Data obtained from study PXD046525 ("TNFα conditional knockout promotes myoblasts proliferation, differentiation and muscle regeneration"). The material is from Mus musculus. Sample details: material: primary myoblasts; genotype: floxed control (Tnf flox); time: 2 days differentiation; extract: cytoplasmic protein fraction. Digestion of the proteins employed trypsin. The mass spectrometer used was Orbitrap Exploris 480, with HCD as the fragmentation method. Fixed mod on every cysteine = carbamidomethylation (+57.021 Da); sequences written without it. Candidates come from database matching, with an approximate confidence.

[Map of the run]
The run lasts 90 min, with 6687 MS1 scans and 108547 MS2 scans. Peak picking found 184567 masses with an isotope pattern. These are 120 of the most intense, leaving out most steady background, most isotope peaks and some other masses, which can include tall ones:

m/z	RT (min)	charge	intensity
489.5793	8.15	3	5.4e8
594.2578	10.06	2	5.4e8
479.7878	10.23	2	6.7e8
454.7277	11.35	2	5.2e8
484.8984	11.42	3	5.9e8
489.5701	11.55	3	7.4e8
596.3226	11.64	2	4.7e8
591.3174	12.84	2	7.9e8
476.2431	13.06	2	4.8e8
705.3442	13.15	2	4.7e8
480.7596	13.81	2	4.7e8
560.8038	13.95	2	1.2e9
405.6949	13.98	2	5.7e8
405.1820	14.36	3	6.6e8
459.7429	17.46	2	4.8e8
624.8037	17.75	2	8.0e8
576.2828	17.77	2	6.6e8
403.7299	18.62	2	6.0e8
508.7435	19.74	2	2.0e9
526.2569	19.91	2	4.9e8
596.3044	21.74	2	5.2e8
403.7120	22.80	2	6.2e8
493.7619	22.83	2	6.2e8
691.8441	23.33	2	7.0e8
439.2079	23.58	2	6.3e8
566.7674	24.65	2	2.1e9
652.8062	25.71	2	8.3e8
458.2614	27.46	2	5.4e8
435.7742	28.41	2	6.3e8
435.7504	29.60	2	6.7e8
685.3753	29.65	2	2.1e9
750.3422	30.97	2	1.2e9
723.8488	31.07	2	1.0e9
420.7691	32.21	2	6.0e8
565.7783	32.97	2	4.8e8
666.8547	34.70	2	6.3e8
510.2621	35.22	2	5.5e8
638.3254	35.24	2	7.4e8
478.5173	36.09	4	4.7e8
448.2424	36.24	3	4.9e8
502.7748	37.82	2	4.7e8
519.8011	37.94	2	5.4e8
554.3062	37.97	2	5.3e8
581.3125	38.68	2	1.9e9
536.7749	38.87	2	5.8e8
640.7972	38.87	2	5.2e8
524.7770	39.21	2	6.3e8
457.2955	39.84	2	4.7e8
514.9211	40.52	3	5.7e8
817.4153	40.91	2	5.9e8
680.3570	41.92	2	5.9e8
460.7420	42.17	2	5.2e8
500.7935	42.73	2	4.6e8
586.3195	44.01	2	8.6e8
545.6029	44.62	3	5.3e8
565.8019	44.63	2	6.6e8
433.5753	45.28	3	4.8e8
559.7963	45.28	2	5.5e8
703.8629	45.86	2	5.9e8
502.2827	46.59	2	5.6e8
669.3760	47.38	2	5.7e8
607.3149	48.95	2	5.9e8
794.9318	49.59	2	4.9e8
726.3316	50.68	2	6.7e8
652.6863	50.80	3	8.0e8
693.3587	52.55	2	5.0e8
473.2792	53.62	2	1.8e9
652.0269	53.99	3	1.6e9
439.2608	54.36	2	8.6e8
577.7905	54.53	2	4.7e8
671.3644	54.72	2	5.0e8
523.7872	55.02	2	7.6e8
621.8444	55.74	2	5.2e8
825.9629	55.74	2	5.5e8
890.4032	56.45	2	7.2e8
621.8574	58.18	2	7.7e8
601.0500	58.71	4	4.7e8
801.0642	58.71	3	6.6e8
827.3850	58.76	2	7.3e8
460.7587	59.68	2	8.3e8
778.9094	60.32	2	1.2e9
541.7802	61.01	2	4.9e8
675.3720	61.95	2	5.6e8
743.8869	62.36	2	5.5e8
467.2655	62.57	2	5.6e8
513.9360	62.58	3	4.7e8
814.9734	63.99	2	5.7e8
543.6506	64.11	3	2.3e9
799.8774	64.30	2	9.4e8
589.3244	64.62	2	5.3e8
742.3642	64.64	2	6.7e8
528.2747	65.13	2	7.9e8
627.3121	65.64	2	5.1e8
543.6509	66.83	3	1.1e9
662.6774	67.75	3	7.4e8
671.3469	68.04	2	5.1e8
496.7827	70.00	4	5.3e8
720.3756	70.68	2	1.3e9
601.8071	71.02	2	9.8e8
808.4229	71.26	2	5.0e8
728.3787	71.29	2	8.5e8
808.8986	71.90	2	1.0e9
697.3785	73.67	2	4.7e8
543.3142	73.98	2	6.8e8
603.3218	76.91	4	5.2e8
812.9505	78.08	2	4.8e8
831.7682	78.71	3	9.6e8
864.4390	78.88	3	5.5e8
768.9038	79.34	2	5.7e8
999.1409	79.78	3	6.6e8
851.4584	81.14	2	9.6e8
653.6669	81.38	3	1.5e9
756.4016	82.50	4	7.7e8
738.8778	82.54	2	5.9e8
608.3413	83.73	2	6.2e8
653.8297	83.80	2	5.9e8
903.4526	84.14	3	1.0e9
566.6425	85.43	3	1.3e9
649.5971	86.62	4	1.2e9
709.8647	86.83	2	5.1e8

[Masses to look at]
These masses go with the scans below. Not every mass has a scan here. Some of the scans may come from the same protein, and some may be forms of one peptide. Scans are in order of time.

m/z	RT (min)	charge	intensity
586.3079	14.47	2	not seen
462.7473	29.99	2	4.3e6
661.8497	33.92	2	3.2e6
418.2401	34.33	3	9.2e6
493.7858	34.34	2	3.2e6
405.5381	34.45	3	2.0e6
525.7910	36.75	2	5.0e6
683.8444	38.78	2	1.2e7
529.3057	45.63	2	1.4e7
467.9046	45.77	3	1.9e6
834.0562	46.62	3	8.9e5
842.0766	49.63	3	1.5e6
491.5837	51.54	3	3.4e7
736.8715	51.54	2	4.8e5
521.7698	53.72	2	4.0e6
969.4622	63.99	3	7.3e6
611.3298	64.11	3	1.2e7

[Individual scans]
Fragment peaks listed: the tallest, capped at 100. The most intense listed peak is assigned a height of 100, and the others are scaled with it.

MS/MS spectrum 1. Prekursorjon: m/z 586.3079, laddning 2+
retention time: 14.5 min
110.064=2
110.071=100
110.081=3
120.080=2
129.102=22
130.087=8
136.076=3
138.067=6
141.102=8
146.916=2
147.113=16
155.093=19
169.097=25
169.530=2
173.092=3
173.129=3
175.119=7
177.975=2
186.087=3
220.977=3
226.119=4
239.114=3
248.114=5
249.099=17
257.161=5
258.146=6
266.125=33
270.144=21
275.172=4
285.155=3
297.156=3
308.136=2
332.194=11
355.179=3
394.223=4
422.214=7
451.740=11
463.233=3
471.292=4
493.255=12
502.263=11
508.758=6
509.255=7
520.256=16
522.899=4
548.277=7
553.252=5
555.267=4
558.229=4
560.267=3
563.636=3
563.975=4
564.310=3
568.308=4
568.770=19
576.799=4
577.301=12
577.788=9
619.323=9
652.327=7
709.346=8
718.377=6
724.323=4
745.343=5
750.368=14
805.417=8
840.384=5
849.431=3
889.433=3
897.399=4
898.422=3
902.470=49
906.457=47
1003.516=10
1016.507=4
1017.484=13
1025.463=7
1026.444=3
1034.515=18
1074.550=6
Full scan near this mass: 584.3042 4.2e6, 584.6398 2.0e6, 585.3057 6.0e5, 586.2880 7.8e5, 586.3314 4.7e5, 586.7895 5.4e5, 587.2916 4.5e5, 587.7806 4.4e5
Fragment ions: [(175.119, "y_1"), (548.277, "y_5"), (718.377, "y_7"), (805.417, "y_8"), (902.470, "y_9"), (451.740, "y_9²⁺"), (1003.516, "y_10"), (502.263, "y_10²⁺"), (1074.550, "y_11"), (169.097, "b_2"), (270.144, "b_3"), (493.255, "y_10-H2O²⁺"), (141.102, "a_2"), (577.301, "prec-H2O²⁺"), (577.788, "prec-NH3²⁺"), (258.146, "int. SGL")]
Candidates:
1. PATPSGLSASQR	0.99

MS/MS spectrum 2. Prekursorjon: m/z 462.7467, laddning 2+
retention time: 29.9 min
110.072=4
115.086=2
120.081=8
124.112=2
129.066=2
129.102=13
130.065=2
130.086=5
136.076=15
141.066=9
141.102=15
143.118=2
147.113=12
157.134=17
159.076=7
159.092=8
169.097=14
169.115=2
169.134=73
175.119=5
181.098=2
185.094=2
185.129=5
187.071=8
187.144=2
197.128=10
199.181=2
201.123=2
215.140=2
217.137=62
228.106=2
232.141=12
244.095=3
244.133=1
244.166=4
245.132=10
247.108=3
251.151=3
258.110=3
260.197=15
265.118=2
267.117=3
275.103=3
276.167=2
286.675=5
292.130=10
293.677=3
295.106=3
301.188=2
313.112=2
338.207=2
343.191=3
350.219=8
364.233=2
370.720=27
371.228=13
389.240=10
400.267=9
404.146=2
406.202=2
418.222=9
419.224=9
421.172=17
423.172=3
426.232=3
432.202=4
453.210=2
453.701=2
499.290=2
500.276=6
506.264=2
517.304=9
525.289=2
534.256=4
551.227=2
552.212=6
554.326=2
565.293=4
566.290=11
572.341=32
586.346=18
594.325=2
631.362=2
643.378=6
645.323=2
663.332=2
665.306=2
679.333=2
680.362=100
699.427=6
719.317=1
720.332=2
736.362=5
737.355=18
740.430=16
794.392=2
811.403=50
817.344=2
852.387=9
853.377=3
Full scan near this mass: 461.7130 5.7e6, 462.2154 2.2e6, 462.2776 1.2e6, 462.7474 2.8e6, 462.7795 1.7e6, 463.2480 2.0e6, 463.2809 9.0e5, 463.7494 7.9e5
Fragment ions: [(147.113, "y_1"), (260.197, "y_2"), (389.240, "y_3"), (517.304, "y_4"), (680.362, "y_5"), (811.403, "y_6"), (406.202, "y_6²⁺"), (245.132, "b_2"), (129.102, "y_1-H2O"), (130.086, "y_1-NH3"), (371.228, "y_3-H2O"), (499.290, "y_4-H2O"), (500.276, "y_4-NH3"), (663.332, "y_5-NH3"), (217.137, "a_2"), (421.172, "int. YQE"), (423.172, "int. MYQ"), (534.256, "int. YQEL"), (552.212, "int. MYQE"), (136.076, "Imm-Y")]
Candidates:
1. LMYQELK	0.99

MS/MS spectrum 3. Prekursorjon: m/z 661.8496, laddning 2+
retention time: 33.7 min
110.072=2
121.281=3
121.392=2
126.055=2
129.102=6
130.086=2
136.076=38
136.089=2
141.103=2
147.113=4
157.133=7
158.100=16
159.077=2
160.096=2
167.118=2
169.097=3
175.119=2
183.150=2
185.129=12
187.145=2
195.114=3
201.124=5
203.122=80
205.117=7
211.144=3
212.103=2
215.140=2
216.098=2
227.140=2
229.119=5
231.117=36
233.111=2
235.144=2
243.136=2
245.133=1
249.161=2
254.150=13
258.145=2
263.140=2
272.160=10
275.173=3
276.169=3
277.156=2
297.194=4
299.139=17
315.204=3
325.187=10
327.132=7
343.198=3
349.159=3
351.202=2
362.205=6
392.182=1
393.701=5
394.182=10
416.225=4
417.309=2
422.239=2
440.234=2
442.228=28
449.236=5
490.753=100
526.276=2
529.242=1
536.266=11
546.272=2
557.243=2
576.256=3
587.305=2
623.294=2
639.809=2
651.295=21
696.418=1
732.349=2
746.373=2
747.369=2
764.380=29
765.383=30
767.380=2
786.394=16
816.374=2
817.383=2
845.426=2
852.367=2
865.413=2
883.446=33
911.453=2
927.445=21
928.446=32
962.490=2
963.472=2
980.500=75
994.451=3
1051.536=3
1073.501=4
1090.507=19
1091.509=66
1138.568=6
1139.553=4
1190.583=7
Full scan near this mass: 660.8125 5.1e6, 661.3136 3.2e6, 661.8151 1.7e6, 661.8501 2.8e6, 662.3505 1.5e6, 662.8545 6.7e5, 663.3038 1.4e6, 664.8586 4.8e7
Fragment ions: [(175.119, "y_1"), (416.225, "y_4"), (576.256, "y_5"), (786.394, "y_7"), (393.701, "y_7²⁺"), (883.446, "y_8"), (442.228, "y_8²⁺"), (980.500, "y_9"), (490.753, "y_9²⁺"), (1051.536, "y_10"), (526.276, "y_10²⁺"), (1138.568, "y_11"), (185.129, "b_2"), (272.160, "b_3"), (343.198, "b_4"), (962.490, "y_9-H2O"), (963.472, "y_9-NH3"), (167.118, "b_2-H2O"), (254.150, "b_3-H2O"), (325.187, "b_4-H2O"), (422.239, "b_5-H2O"), (157.133, "a_2"), (315.204, "a_4")]
Candidates:
1. LASAPPPLCPSGR	0.99

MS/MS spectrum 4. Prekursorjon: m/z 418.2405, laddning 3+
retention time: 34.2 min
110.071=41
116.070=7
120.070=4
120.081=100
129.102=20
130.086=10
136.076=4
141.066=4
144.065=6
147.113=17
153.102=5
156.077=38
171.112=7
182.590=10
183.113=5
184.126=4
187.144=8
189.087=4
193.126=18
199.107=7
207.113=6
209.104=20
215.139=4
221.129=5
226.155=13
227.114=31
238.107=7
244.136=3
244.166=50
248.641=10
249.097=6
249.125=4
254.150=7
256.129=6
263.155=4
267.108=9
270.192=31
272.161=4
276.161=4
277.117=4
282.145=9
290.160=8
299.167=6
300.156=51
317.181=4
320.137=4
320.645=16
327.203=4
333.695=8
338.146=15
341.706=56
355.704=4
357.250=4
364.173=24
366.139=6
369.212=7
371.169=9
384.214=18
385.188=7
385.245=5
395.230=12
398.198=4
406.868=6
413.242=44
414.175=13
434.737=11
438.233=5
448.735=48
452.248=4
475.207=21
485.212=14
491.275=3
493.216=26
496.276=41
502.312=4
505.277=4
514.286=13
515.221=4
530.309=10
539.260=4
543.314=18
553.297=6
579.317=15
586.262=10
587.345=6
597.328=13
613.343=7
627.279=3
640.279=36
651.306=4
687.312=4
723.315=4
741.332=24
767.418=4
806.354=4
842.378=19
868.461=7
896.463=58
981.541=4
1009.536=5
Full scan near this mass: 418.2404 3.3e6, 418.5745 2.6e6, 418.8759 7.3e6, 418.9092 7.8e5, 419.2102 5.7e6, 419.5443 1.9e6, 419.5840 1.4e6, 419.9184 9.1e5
Fragment ions: [(147.113, "y_1"), (244.166, "y_2"), (357.250, "y_3"), (543.314, "y_5"), (272.161, "y_5²⁺"), (270.192, "b_2"), (184.126, "b_3²⁺"), (530.309, "b_4"), (613.343, "b_5"), (355.704, "b_6²⁺"), (767.418, "b_7"), (384.214, "b_7²⁺"), (896.463, "b_8"), (448.735, "b_8²⁺"), (505.277, "b_9²⁺"), (129.102, "y_1-H2O"), (130.086, "y_1-NH3"), (226.155, "y_2-H2O"), (263.155, "y_5-H2O²⁺"), (868.461, "y_8-H2O"), (434.737, "y_8-H2O²⁺"), (496.276, "b_9-H2O²⁺"), (502.312, "a_4"), (282.145, "int. GEI-H2O"), (300.156, "int. GEI"), (627.279, "int. PYT(-h2o)PGE"), (136.076, "Imm-Y")]
Candidates:
1. RIPYT(-h2o)PGEIPK	0.90

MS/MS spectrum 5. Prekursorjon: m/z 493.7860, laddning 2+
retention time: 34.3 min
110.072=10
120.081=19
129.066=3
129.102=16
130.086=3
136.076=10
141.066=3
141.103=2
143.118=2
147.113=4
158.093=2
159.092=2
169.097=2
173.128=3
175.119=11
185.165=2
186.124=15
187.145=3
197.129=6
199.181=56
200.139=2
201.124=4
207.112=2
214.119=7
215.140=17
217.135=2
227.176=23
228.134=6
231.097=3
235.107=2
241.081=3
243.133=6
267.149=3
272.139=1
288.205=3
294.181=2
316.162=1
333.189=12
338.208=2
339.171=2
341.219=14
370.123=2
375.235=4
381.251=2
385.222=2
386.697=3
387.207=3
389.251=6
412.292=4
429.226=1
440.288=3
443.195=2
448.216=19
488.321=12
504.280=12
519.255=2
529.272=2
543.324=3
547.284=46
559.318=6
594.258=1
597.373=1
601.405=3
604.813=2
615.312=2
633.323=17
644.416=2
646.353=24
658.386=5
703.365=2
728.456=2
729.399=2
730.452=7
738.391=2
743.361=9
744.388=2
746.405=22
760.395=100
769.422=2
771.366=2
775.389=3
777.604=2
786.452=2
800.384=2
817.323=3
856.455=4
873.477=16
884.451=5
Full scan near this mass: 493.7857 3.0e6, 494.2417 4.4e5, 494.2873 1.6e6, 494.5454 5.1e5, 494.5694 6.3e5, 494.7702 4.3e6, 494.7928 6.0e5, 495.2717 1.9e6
Fragment ions: [(175.119, "y_1"), (333.189, "y_3"), (448.216, "y_4"), (547.284, "y_5"), (646.353, "y_6"), (760.395, "y_7"), (873.477, "y_8"), (227.176, "b_2"), (341.219, "b_3"), (440.288, "b_4"), (158.093, "y_1-NH3"), (316.162, "y_3-NH3"), (529.272, "y_5-H2O"), (856.455, "y_8-NH3"), (199.181, "a_2"), (412.292, "a_4"), (186.124, "int. NV-CO"), (200.139, "int. LN-CO"), (214.119, "int. NV"), (228.134, "int. LN")]
Candidates:
1. LLNVVDSAR	0.99

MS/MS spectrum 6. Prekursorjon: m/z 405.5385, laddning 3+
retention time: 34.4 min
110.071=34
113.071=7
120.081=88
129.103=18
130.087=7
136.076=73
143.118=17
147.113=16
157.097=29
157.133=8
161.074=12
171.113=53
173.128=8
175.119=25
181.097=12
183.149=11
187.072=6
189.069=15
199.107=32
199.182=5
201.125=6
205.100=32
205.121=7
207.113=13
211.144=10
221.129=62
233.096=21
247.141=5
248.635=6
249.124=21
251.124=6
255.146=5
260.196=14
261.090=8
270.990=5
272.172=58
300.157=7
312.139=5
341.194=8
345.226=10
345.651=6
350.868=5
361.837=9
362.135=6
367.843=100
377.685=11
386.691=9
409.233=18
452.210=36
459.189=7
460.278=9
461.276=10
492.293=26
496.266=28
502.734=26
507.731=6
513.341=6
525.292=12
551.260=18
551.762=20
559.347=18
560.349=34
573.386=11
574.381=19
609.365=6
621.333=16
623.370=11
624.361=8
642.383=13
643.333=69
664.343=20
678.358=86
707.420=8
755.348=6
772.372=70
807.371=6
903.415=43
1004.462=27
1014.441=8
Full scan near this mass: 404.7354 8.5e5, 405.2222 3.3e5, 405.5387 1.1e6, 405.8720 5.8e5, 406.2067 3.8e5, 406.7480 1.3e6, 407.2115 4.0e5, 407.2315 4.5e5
Fragment ions: [(175.119, "y_1"), (272.172, "y_2"), (409.233, "y_3"), (205.121, "y_3²⁺"), (496.266, "y_4"), (248.635, "y_4²⁺"), (643.333, "y_5"), (772.372, "y_6"), (386.691, "y_6²⁺"), (903.415, "y_7"), (452.210, "y_7²⁺"), (1004.462, "y_8"), (502.734, "y_8²⁺"), (551.260, "y_9²⁺"), (367.843, "y_9³⁺"), (211.144, "b_2"), (255.146, "y_2-NH3"), (755.348, "y_6-NH3"), (377.685, "y_6-H2O²⁺"), (183.149, "a_2"), (459.189, "int. PTME"), (110.071, "Imm-H"), (120.081, "Imm-F"), (551.762, "y_9²⁺ iso1")]
Candidates:
1. LPTMEFSHPR	0.99

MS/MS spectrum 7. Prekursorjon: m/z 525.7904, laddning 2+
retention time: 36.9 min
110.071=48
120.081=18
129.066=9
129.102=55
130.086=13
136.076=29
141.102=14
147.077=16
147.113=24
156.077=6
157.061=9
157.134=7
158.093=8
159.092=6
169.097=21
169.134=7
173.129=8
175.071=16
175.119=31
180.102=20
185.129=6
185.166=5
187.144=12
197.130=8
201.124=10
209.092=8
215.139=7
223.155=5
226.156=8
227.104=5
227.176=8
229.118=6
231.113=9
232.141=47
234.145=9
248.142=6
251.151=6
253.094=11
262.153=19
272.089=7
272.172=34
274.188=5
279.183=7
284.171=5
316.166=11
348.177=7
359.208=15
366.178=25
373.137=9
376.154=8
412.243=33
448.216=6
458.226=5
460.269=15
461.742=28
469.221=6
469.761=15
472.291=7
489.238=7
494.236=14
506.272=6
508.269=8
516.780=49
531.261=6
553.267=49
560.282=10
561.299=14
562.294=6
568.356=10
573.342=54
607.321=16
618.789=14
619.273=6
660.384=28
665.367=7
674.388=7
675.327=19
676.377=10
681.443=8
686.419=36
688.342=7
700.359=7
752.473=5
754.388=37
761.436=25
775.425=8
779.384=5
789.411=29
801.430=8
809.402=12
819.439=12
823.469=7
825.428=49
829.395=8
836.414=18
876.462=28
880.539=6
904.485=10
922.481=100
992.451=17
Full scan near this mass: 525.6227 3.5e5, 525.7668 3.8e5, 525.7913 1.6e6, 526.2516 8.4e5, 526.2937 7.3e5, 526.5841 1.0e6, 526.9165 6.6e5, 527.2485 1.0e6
Fragment ions: [(175.119, "y_1"), (232.141, "y_2"), (494.236, "y_4"), (607.321, "y_5"), (754.388, "y_6"), (825.428, "y_7"), (922.481, "y_8"), (461.742, "y_8²⁺"), (226.156, "b_2"), (819.439, "b_7"), (876.462, "b_8"), (158.093, "y_1-NH3"), (279.183, "b_3-H2O"), (801.430, "b_7-H2O"), (516.780, "prec-H2O²⁺"), (316.166, "int. PAF"), (120.081, "Imm-F")]
Candidates:
1. KPAFIFDGR	0.99

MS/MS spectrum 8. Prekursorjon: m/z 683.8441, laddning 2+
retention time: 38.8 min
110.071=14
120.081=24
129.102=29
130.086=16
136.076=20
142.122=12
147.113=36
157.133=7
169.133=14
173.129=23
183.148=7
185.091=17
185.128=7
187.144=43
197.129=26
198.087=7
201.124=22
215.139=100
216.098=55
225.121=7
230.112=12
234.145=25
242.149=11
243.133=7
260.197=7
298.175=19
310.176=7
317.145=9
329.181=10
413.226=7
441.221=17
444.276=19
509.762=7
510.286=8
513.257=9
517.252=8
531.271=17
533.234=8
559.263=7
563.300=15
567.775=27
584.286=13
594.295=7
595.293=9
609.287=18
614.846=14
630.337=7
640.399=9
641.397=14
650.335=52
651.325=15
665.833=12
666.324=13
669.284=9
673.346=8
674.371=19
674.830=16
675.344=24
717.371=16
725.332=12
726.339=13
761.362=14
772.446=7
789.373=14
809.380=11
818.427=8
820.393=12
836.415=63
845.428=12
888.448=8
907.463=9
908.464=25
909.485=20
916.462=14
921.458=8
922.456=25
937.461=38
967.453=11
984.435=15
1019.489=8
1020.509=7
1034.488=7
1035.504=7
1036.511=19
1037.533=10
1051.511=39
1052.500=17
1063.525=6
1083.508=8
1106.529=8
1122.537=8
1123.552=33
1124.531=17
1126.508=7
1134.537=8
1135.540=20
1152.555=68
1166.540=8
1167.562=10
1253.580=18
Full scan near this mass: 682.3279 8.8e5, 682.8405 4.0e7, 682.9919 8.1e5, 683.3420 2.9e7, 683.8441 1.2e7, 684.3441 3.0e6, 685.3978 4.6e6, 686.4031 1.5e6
Fragment ions: [(147.113, "y_1"), (234.145, "y_2"), (563.300, "y_5"), (650.335, "y_6"), (836.415, "y_7"), (937.461, "y_8"), (1051.511, "y_9"), (1152.555, "y_10"), (215.139, "b_2"), (129.102, "y_1-H2O"), (130.086, "y_1-NH3"), (1034.488, "y_9-NH3"), (517.252, "y_9-H2O²⁺"), (1134.537, "y_10-H2O"), (567.775, "y_10-H2O²⁺"), (197.129, "b_2-H2O"), (298.175, "b_3-H2O"), (187.144, "a_2"), (173.129, "int. LS-CO"), (198.087, "int. TN-H2O"), (201.124, "int. LS"), (216.098, "int. TN"), (225.121, "int. EL-H2O"), (243.133, "int. EL"), (317.145, "int. TTN")]
Candidates:
1. LTTNTWSSELSK	0.99

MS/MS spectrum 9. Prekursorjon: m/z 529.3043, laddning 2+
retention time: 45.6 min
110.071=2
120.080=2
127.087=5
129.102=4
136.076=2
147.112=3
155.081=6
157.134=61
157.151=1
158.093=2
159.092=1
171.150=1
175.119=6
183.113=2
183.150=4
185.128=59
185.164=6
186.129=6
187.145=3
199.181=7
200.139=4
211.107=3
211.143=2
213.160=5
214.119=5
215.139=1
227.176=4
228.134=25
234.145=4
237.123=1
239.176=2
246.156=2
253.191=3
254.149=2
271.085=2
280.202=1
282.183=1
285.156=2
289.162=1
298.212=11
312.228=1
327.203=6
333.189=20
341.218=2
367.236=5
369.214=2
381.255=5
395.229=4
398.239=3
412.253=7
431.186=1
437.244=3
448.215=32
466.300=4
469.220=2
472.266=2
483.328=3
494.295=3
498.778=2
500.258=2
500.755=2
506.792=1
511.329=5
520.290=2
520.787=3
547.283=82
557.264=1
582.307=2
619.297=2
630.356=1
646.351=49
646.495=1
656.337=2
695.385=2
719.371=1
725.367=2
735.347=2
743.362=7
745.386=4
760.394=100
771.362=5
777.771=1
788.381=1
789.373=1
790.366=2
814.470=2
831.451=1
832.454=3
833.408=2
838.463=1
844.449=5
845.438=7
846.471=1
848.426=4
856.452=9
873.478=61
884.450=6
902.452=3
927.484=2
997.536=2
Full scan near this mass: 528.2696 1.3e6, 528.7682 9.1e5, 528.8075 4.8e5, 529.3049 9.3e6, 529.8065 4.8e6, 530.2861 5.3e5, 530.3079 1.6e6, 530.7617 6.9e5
Against scan 5, the neutral mass is about 71.04 Da heavier. The peaks in common include that scan's y_1, y_3, y_4, y_5, y_6, y_7 and y_8. Moved by the same mass: that scan's b_2 to 298.212 (b_3 here), b_3 to 412.253 (b_4 here).
Fragment ions: [(175.119, "y_1"), (246.156, "y_2"), (333.189, "y_3"), (448.215, "y_4"), (547.283, "y_5"), (646.351, "y_6"), (760.394, "y_7"), (873.478, "y_8"), (437.244, "y_8²⁺"), (185.128, "b_2"), (298.212, "b_3"), (412.253, "b_4"), (158.093, "y_1-NH3"), (431.186, "y_4-NH3"), (743.362, "y_7-NH3"), (856.452, "y_8-NH3"), (280.202, "b_3-H2O"), (395.229, "b_4-NH3"), (494.295, "b_5-NH3"), (157.134, "a_2"), (520.787, "prec-NH3²⁺"), (199.181, "int. LL-CO"), (200.139, "int. LN-CO"), (214.119, "int. NV"), (227.176, "int. LL"), (228.134, "int. LN"), (327.203, "int. LNV"), (341.218, "int. LLN")]
Candidates:
1. ALLNVVDSAR	0.99

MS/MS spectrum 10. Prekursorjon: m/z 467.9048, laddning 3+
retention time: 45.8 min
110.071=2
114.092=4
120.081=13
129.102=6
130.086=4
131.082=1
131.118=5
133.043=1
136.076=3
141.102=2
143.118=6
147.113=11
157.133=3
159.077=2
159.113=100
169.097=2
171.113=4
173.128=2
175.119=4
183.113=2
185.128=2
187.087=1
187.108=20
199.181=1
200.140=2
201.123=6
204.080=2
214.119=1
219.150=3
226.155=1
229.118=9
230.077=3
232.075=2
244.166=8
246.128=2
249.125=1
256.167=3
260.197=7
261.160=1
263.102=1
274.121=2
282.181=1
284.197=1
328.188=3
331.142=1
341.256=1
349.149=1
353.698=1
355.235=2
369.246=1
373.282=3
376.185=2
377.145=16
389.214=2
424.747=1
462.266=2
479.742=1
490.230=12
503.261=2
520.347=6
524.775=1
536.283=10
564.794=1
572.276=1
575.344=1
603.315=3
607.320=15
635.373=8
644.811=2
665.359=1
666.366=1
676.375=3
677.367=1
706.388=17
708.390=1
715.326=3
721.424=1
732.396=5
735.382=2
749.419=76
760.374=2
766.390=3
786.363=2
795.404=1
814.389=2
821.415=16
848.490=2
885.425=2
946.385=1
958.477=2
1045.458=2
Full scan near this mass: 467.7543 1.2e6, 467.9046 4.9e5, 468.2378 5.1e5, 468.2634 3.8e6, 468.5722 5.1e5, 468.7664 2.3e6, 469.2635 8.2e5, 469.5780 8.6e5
Fragment ions: [(147.113, "y_1"), (244.166, "y_2"), (666.366, "y_5"), (958.477, "y_7"), (479.742, "y_7²⁺"), (564.794, "y_9²⁺"), (644.811, "y_10²⁺"), (274.121, "b_2"), (129.102, "y_1-H2O"), (130.086, "y_1-NH3"), (226.155, "y_2-H2O"), (246.128, "a_2"), (110.071, "Imm-H"), (133.043, "Imm-C(cam)"), (136.076, "Imm-Y")]
Candidates:
1. LCAVYEHWVPK	0.90

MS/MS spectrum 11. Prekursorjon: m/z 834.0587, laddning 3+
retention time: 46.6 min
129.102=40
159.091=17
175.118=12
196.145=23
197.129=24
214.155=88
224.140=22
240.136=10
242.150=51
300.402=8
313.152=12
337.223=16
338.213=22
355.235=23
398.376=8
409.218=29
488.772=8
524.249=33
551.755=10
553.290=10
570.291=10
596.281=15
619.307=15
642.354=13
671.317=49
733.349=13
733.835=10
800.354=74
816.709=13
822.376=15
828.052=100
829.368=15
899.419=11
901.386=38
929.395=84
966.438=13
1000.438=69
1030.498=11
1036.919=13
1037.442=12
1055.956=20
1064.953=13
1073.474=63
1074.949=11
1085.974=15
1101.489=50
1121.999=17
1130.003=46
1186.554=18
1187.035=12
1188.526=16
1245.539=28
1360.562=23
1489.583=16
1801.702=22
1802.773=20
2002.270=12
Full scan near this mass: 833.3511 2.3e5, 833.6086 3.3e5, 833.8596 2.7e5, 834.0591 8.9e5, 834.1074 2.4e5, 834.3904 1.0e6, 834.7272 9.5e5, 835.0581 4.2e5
Fragment ions: [(175.118, "y_1"), (409.218, "y_3"), (524.249, "y_4"), (671.317, "y_5"), (800.354, "y_6"), (929.395, "y_7"), (1000.438, "y_8"), (1101.489, "y_9"), (1188.526, "y_10"), (1245.539, "y_11"), (1360.562, "y_12"), (1489.583, "y_13"), (901.386, "y_16²⁺"), (1073.474, "y_19²⁺"), (1130.003, "y_20²⁺"), (1186.554, "y_21²⁺"), (242.150, "b_2"), (355.235, "b_3"), (1064.953, "y_19-NH3²⁺"), (224.140, "b_2-H2O"), (337.223, "b_3-H2O"), (338.213, "b_3-NH3"), (553.290, "b_5-H2O"), (619.307, "b_11-H2O²⁺"), (214.155, "a_2"), (828.052, "prec-H2O³⁺"), (313.152, "int. PSQ")]
Candidates:
1. QLISEKPSQEDGSTAEEFDSFR	0.99

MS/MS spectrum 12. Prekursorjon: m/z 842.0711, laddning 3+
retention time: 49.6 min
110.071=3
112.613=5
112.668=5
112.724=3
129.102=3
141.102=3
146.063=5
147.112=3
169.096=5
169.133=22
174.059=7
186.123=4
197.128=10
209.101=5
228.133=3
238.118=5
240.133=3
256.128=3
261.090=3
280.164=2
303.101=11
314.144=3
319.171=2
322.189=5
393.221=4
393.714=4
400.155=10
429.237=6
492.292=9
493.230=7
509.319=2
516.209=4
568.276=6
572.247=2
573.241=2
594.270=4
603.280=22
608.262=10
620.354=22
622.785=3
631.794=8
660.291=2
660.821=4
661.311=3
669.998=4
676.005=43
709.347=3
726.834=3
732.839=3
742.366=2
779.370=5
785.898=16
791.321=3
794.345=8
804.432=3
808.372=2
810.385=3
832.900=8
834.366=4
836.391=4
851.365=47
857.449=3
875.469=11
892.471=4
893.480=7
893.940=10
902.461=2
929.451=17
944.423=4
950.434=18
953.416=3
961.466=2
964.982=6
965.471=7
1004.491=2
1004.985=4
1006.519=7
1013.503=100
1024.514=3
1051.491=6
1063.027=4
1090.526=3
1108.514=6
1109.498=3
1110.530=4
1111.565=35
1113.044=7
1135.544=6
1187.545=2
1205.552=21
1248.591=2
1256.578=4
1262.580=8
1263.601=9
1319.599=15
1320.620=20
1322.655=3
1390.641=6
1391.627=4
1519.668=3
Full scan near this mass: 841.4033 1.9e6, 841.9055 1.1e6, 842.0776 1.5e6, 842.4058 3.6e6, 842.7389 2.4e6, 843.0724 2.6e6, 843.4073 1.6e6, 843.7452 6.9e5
Fragment ions: [(902.461, "y_9"), (785.898, "y_16²⁺"), (893.940, "y_18²⁺"), (929.451, "y_19²⁺"), (964.982, "y_20²⁺"), (1013.503, "y_21²⁺"), (1063.027, "y_22²⁺"), (1111.565, "y_23²⁺"), (174.059, "b_1"), (303.101, "b_2"), (400.155, "b_3"), (1004.491, "y_21-H2O²⁺"), (1004.985, "y_21-NH3²⁺"), (146.063, "a_1"), (836.391, "prec-NH3³⁺"), (240.133, "int. PAA")]
Candidates:
1. (ac)-MEPVPAATDGGERPATPSGLSASQR	0.85
Looks chimeric with: AHLAVQPSAMEAGGPGTVGWDSSSGR [z=3] - y_3 319.171, b_3 322.189, b_5 492.292, y_6 608.262, b_6 620.354, y_7 794.345, y_8 851.365, b_9 875.469, y_9 950.434, b_10 1006.519, y_12 1205.552, y_13 1262.580, y_14 1319.599, y_15 1390.641

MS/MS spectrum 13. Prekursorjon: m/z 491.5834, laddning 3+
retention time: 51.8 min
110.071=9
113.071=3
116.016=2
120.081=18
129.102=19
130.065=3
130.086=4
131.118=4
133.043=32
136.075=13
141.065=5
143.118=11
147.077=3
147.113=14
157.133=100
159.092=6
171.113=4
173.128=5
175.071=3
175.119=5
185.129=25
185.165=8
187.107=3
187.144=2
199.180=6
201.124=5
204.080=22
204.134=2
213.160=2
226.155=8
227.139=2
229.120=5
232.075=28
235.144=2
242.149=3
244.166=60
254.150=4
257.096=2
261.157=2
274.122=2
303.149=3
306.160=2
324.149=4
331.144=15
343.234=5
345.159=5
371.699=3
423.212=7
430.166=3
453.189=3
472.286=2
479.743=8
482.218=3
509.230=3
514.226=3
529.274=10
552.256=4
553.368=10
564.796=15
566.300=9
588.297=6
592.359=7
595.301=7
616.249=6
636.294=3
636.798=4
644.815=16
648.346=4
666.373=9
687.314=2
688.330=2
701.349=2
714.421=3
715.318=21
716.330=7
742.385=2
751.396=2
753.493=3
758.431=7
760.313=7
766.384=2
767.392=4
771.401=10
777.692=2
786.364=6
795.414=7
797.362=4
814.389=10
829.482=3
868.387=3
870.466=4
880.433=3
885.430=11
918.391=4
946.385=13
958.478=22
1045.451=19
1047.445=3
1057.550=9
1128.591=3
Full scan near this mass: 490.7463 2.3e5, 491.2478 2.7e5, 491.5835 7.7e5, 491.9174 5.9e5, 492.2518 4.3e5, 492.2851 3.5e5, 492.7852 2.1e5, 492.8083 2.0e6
Compared with scan 10, this peptide measures about 71.04 Da heavier. Shared peaks include that scan's y_1, y_2, y_5, y_7, y_7²⁺, y_9²⁺ and y_10²⁺. Moved by the same mass: scan 10's b_2 to 345.159 (b_3 here).
Fragment ions: [(147.113, "y_1"), (244.166, "y_2"), (343.234, "y_3"), (666.373, "y_5"), (795.414, "y_6"), (958.478, "y_7"), (479.743, "y_7²⁺"), (1057.550, "y_8"), (529.274, "y_8²⁺"), (1128.591, "y_9"), (564.796, "y_9²⁺"), (644.815, "y_10²⁺"), (701.349, "y_11²⁺"), (185.129, "b_2"), (345.159, "b_3"), (129.102, "y_1-H2O"), (130.086, "y_1-NH3"), (226.155, "y_2-H2O"), (227.139, "y_2-NH3"), (636.294, "y_10-NH3²⁺"), (157.133, "a_2"), (143.118, "int. AV-CO"), (171.113, "int. AV"), (204.080, "int. CA-CO"), (232.075, "int. CA"), (274.122, "int. LC"), (331.144, "int. CAV"), (423.212, "int. HWV"), (453.189, "int. EHW"), (552.256, "int. EHWV"), (616.249, "int. YEHW"), (110.071, "Imm-H"), (133.043, "Imm-C(cam)"), (136.075, "Imm-Y"), (159.092, "Imm-W"), (636.798, "y_10-NH3²⁺ iso1")]
Candidates:
1. ALCAVYEHWVPK	0.99

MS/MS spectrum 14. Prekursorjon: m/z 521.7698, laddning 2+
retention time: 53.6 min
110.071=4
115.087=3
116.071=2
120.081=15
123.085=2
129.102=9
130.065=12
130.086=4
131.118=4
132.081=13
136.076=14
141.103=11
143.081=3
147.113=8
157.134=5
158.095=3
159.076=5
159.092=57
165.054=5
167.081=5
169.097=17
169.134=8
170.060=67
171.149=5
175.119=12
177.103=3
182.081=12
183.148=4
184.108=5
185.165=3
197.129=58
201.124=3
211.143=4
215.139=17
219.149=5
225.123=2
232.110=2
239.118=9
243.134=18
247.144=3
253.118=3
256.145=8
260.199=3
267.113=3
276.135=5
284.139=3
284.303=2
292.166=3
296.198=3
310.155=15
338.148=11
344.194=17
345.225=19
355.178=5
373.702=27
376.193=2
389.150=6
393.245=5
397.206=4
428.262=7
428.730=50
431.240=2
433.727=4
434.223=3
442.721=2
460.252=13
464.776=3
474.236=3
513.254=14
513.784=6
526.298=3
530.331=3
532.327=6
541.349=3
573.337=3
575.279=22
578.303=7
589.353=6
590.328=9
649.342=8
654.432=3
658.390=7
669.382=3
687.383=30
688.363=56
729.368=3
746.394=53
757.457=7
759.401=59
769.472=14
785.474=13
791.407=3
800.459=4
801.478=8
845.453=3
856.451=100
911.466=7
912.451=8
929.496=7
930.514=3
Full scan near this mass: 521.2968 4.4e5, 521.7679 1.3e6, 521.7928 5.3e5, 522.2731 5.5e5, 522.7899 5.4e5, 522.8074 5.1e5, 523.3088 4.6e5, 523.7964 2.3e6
Fragment ions: [(175.119, "y_1"), (345.225, "y_3"), (460.252, "y_4"), (575.279, "y_5"), (688.363, "y_6"), (759.401, "y_7"), (856.451, "y_8"), (428.730, "y_8²⁺"), (284.139, "b_2"), (355.178, "b_3"), (158.095, "y_1-NH3"), (256.145, "a_2"), (513.254, "prec-NH3²⁺"), (397.206, "int. PAID"), (159.092, "Imm-W")]
Candidates:
1. WPAIDDGLR	0.99

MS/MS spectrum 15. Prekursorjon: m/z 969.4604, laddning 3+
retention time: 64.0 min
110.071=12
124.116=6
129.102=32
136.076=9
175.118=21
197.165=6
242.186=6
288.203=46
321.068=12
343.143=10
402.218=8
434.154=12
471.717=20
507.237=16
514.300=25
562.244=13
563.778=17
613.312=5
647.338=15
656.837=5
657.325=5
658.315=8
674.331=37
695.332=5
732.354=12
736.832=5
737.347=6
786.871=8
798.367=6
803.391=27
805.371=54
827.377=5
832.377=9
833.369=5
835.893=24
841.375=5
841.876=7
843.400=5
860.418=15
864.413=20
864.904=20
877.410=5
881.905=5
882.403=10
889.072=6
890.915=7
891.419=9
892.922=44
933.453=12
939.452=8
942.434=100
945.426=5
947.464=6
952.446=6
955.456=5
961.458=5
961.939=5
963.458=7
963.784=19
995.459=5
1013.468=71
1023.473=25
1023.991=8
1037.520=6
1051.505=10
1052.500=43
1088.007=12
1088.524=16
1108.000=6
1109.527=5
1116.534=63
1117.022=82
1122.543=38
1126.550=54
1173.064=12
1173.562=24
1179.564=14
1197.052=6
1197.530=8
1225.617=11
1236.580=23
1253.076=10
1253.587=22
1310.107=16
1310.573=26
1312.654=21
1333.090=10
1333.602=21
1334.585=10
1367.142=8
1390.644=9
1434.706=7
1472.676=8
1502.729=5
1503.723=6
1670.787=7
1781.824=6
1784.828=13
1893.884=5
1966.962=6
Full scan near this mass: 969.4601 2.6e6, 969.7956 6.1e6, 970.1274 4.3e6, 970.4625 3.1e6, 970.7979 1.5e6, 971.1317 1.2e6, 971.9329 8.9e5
Fragment ions: [(175.118, "y_1"), (288.203, "y_2"), (514.300, "y_4"), (674.331, "y_5"), (805.371, "y_6"), (942.434, "y_7"), (471.717, "y_7²⁺"), (1013.468, "y_8"), (507.237, "y_8²⁺"), (1126.550, "y_9"), (563.778, "y_9²⁺"), (1225.617, "y_10"), (613.312, "y_10²⁺"), (1312.654, "y_11"), (656.837, "y_11²⁺"), (1472.676, "y_12"), (736.832, "y_12²⁺"), (1670.787, "y_14"), (835.893, "y_14²⁺"), (864.413, "y_15²⁺"), (1784.828, "y_16"), (892.922, "y_16²⁺"), (1023.991, "y_18²⁺"), (1052.500, "y_19²⁺"), (1088.007, "y_20²⁺"), (1116.534, "y_21²⁺"), (1173.064, "y_22²⁺"), (1253.076, "y_23²⁺"), (1333.090, "y_24²⁺"), (889.072, "y_24³⁺"), (242.186, "b_2"), (402.218, "b_3"), (562.244, "b_4"), (732.354, "b_6"), (803.391, "b_7"), (860.418, "b_8"), (1023.473, "b_9"), (1122.543, "b_10"), (1179.564, "b_11"), (1236.580, "b_12"), (1434.706, "b_14"), (841.375, "b_16²⁺"), (890.915, "b_17²⁺"), (1893.884, "b_18"), (947.464, "b_18²⁺"), (1051.505, "b_20²⁺"), (1117.022, "b_21²⁺"), (1197.052, "b_22²⁺"), (1310.107, "b_24²⁺"), (995.459, "y_8-H2O"), (1109.527, "y_9-NH3"), (827.377, "y_14-NH3²⁺"), (933.453, "y_17-H2O²⁺"), (657.325, "b_5-H2O"), (658.315, "b_5-NH3"), (843.400, "b_8-NH3"), (832.377, "b_16-H2O²⁺"), (881.905, "b_17-H2O²⁺"), (882.403, "b_17-NH3²⁺"), (1108.000, "b_21-H2O²⁺"), (963.458, "prec-H2O³⁺"), (963.784, "prec-NH3³⁺"), (321.068, "int. CC"), (434.154, "int. ICC"), (110.071, "Imm-H"), (136.076, "Imm-Y"), (841.876, "b_16²⁺ iso1"), (891.419, "b_17²⁺ iso1"), (1173.562, "y_22²⁺ iso1"), (1253.587, "y_23²⁺ iso1"), (1333.602, "y_24²⁺ iso1")]
Candidates:
1. KICCIGAGYVGGPTCSVIAHMCPEIR	0.99

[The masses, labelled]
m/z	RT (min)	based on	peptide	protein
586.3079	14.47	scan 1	PATPSGLSASQR	Camlg
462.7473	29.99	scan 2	LMYQELK	Pld3
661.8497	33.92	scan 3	LASAPPPLCPSGR	Pld3
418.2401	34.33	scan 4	RIPYT(-h2o)PGEIPK	Ugdh
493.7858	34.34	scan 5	LLNVVDSAR	Pld3
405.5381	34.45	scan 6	LPTMEFSHPR	Pld3
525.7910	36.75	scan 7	KPAFIFDGR	Ugdh
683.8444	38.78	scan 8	LTTNTWSSELSK	Ugdh
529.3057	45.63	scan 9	ALLNVVDSAR	Pld3
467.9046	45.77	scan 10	LCAVYEHWVPK	Ugdh
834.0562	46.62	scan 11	QLISEKPSQEDGSTAEEFDSFR	Camlg
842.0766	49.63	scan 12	(ac)-MEPVPAATDGGERPATPSGLSASQR	Camlg
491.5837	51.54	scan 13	ALCAVYEHWVPK	Ugdh
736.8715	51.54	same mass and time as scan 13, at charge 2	ALCAVYEHWVPK	Ugdh
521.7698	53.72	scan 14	WPAIDDGLR	Pld3
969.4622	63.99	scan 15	KICCIGAGYVGGPTCSVIAHMCPEIR	Ugdh
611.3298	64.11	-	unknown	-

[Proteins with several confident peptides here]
- Scans 1, 11 and 12: 3 peptides of Guided entry of tail-anchored proteins factor CAMLG (Camlg, P49070). These scans cover residues 1-25 and 166-187 of its 294 residues.
- Scans 2, 3, 5, 6, 9 and 14: 6 peptides of 5'-3' exonuclease PLD3 (Pld3, O35405). These scans cover residues 5-11, 290-302, 308-317, 328-337 and 340-348 of its 488 residues.
- Scans 4, 7, 8, 10, 13 and 15: 6 peptides of UDP-glucose 6-dehydrogenase (Ugdh, O70475). These scans cover residues 6-31, 194-205, 209-220, 434-442 and 470-480 of its 493 residues.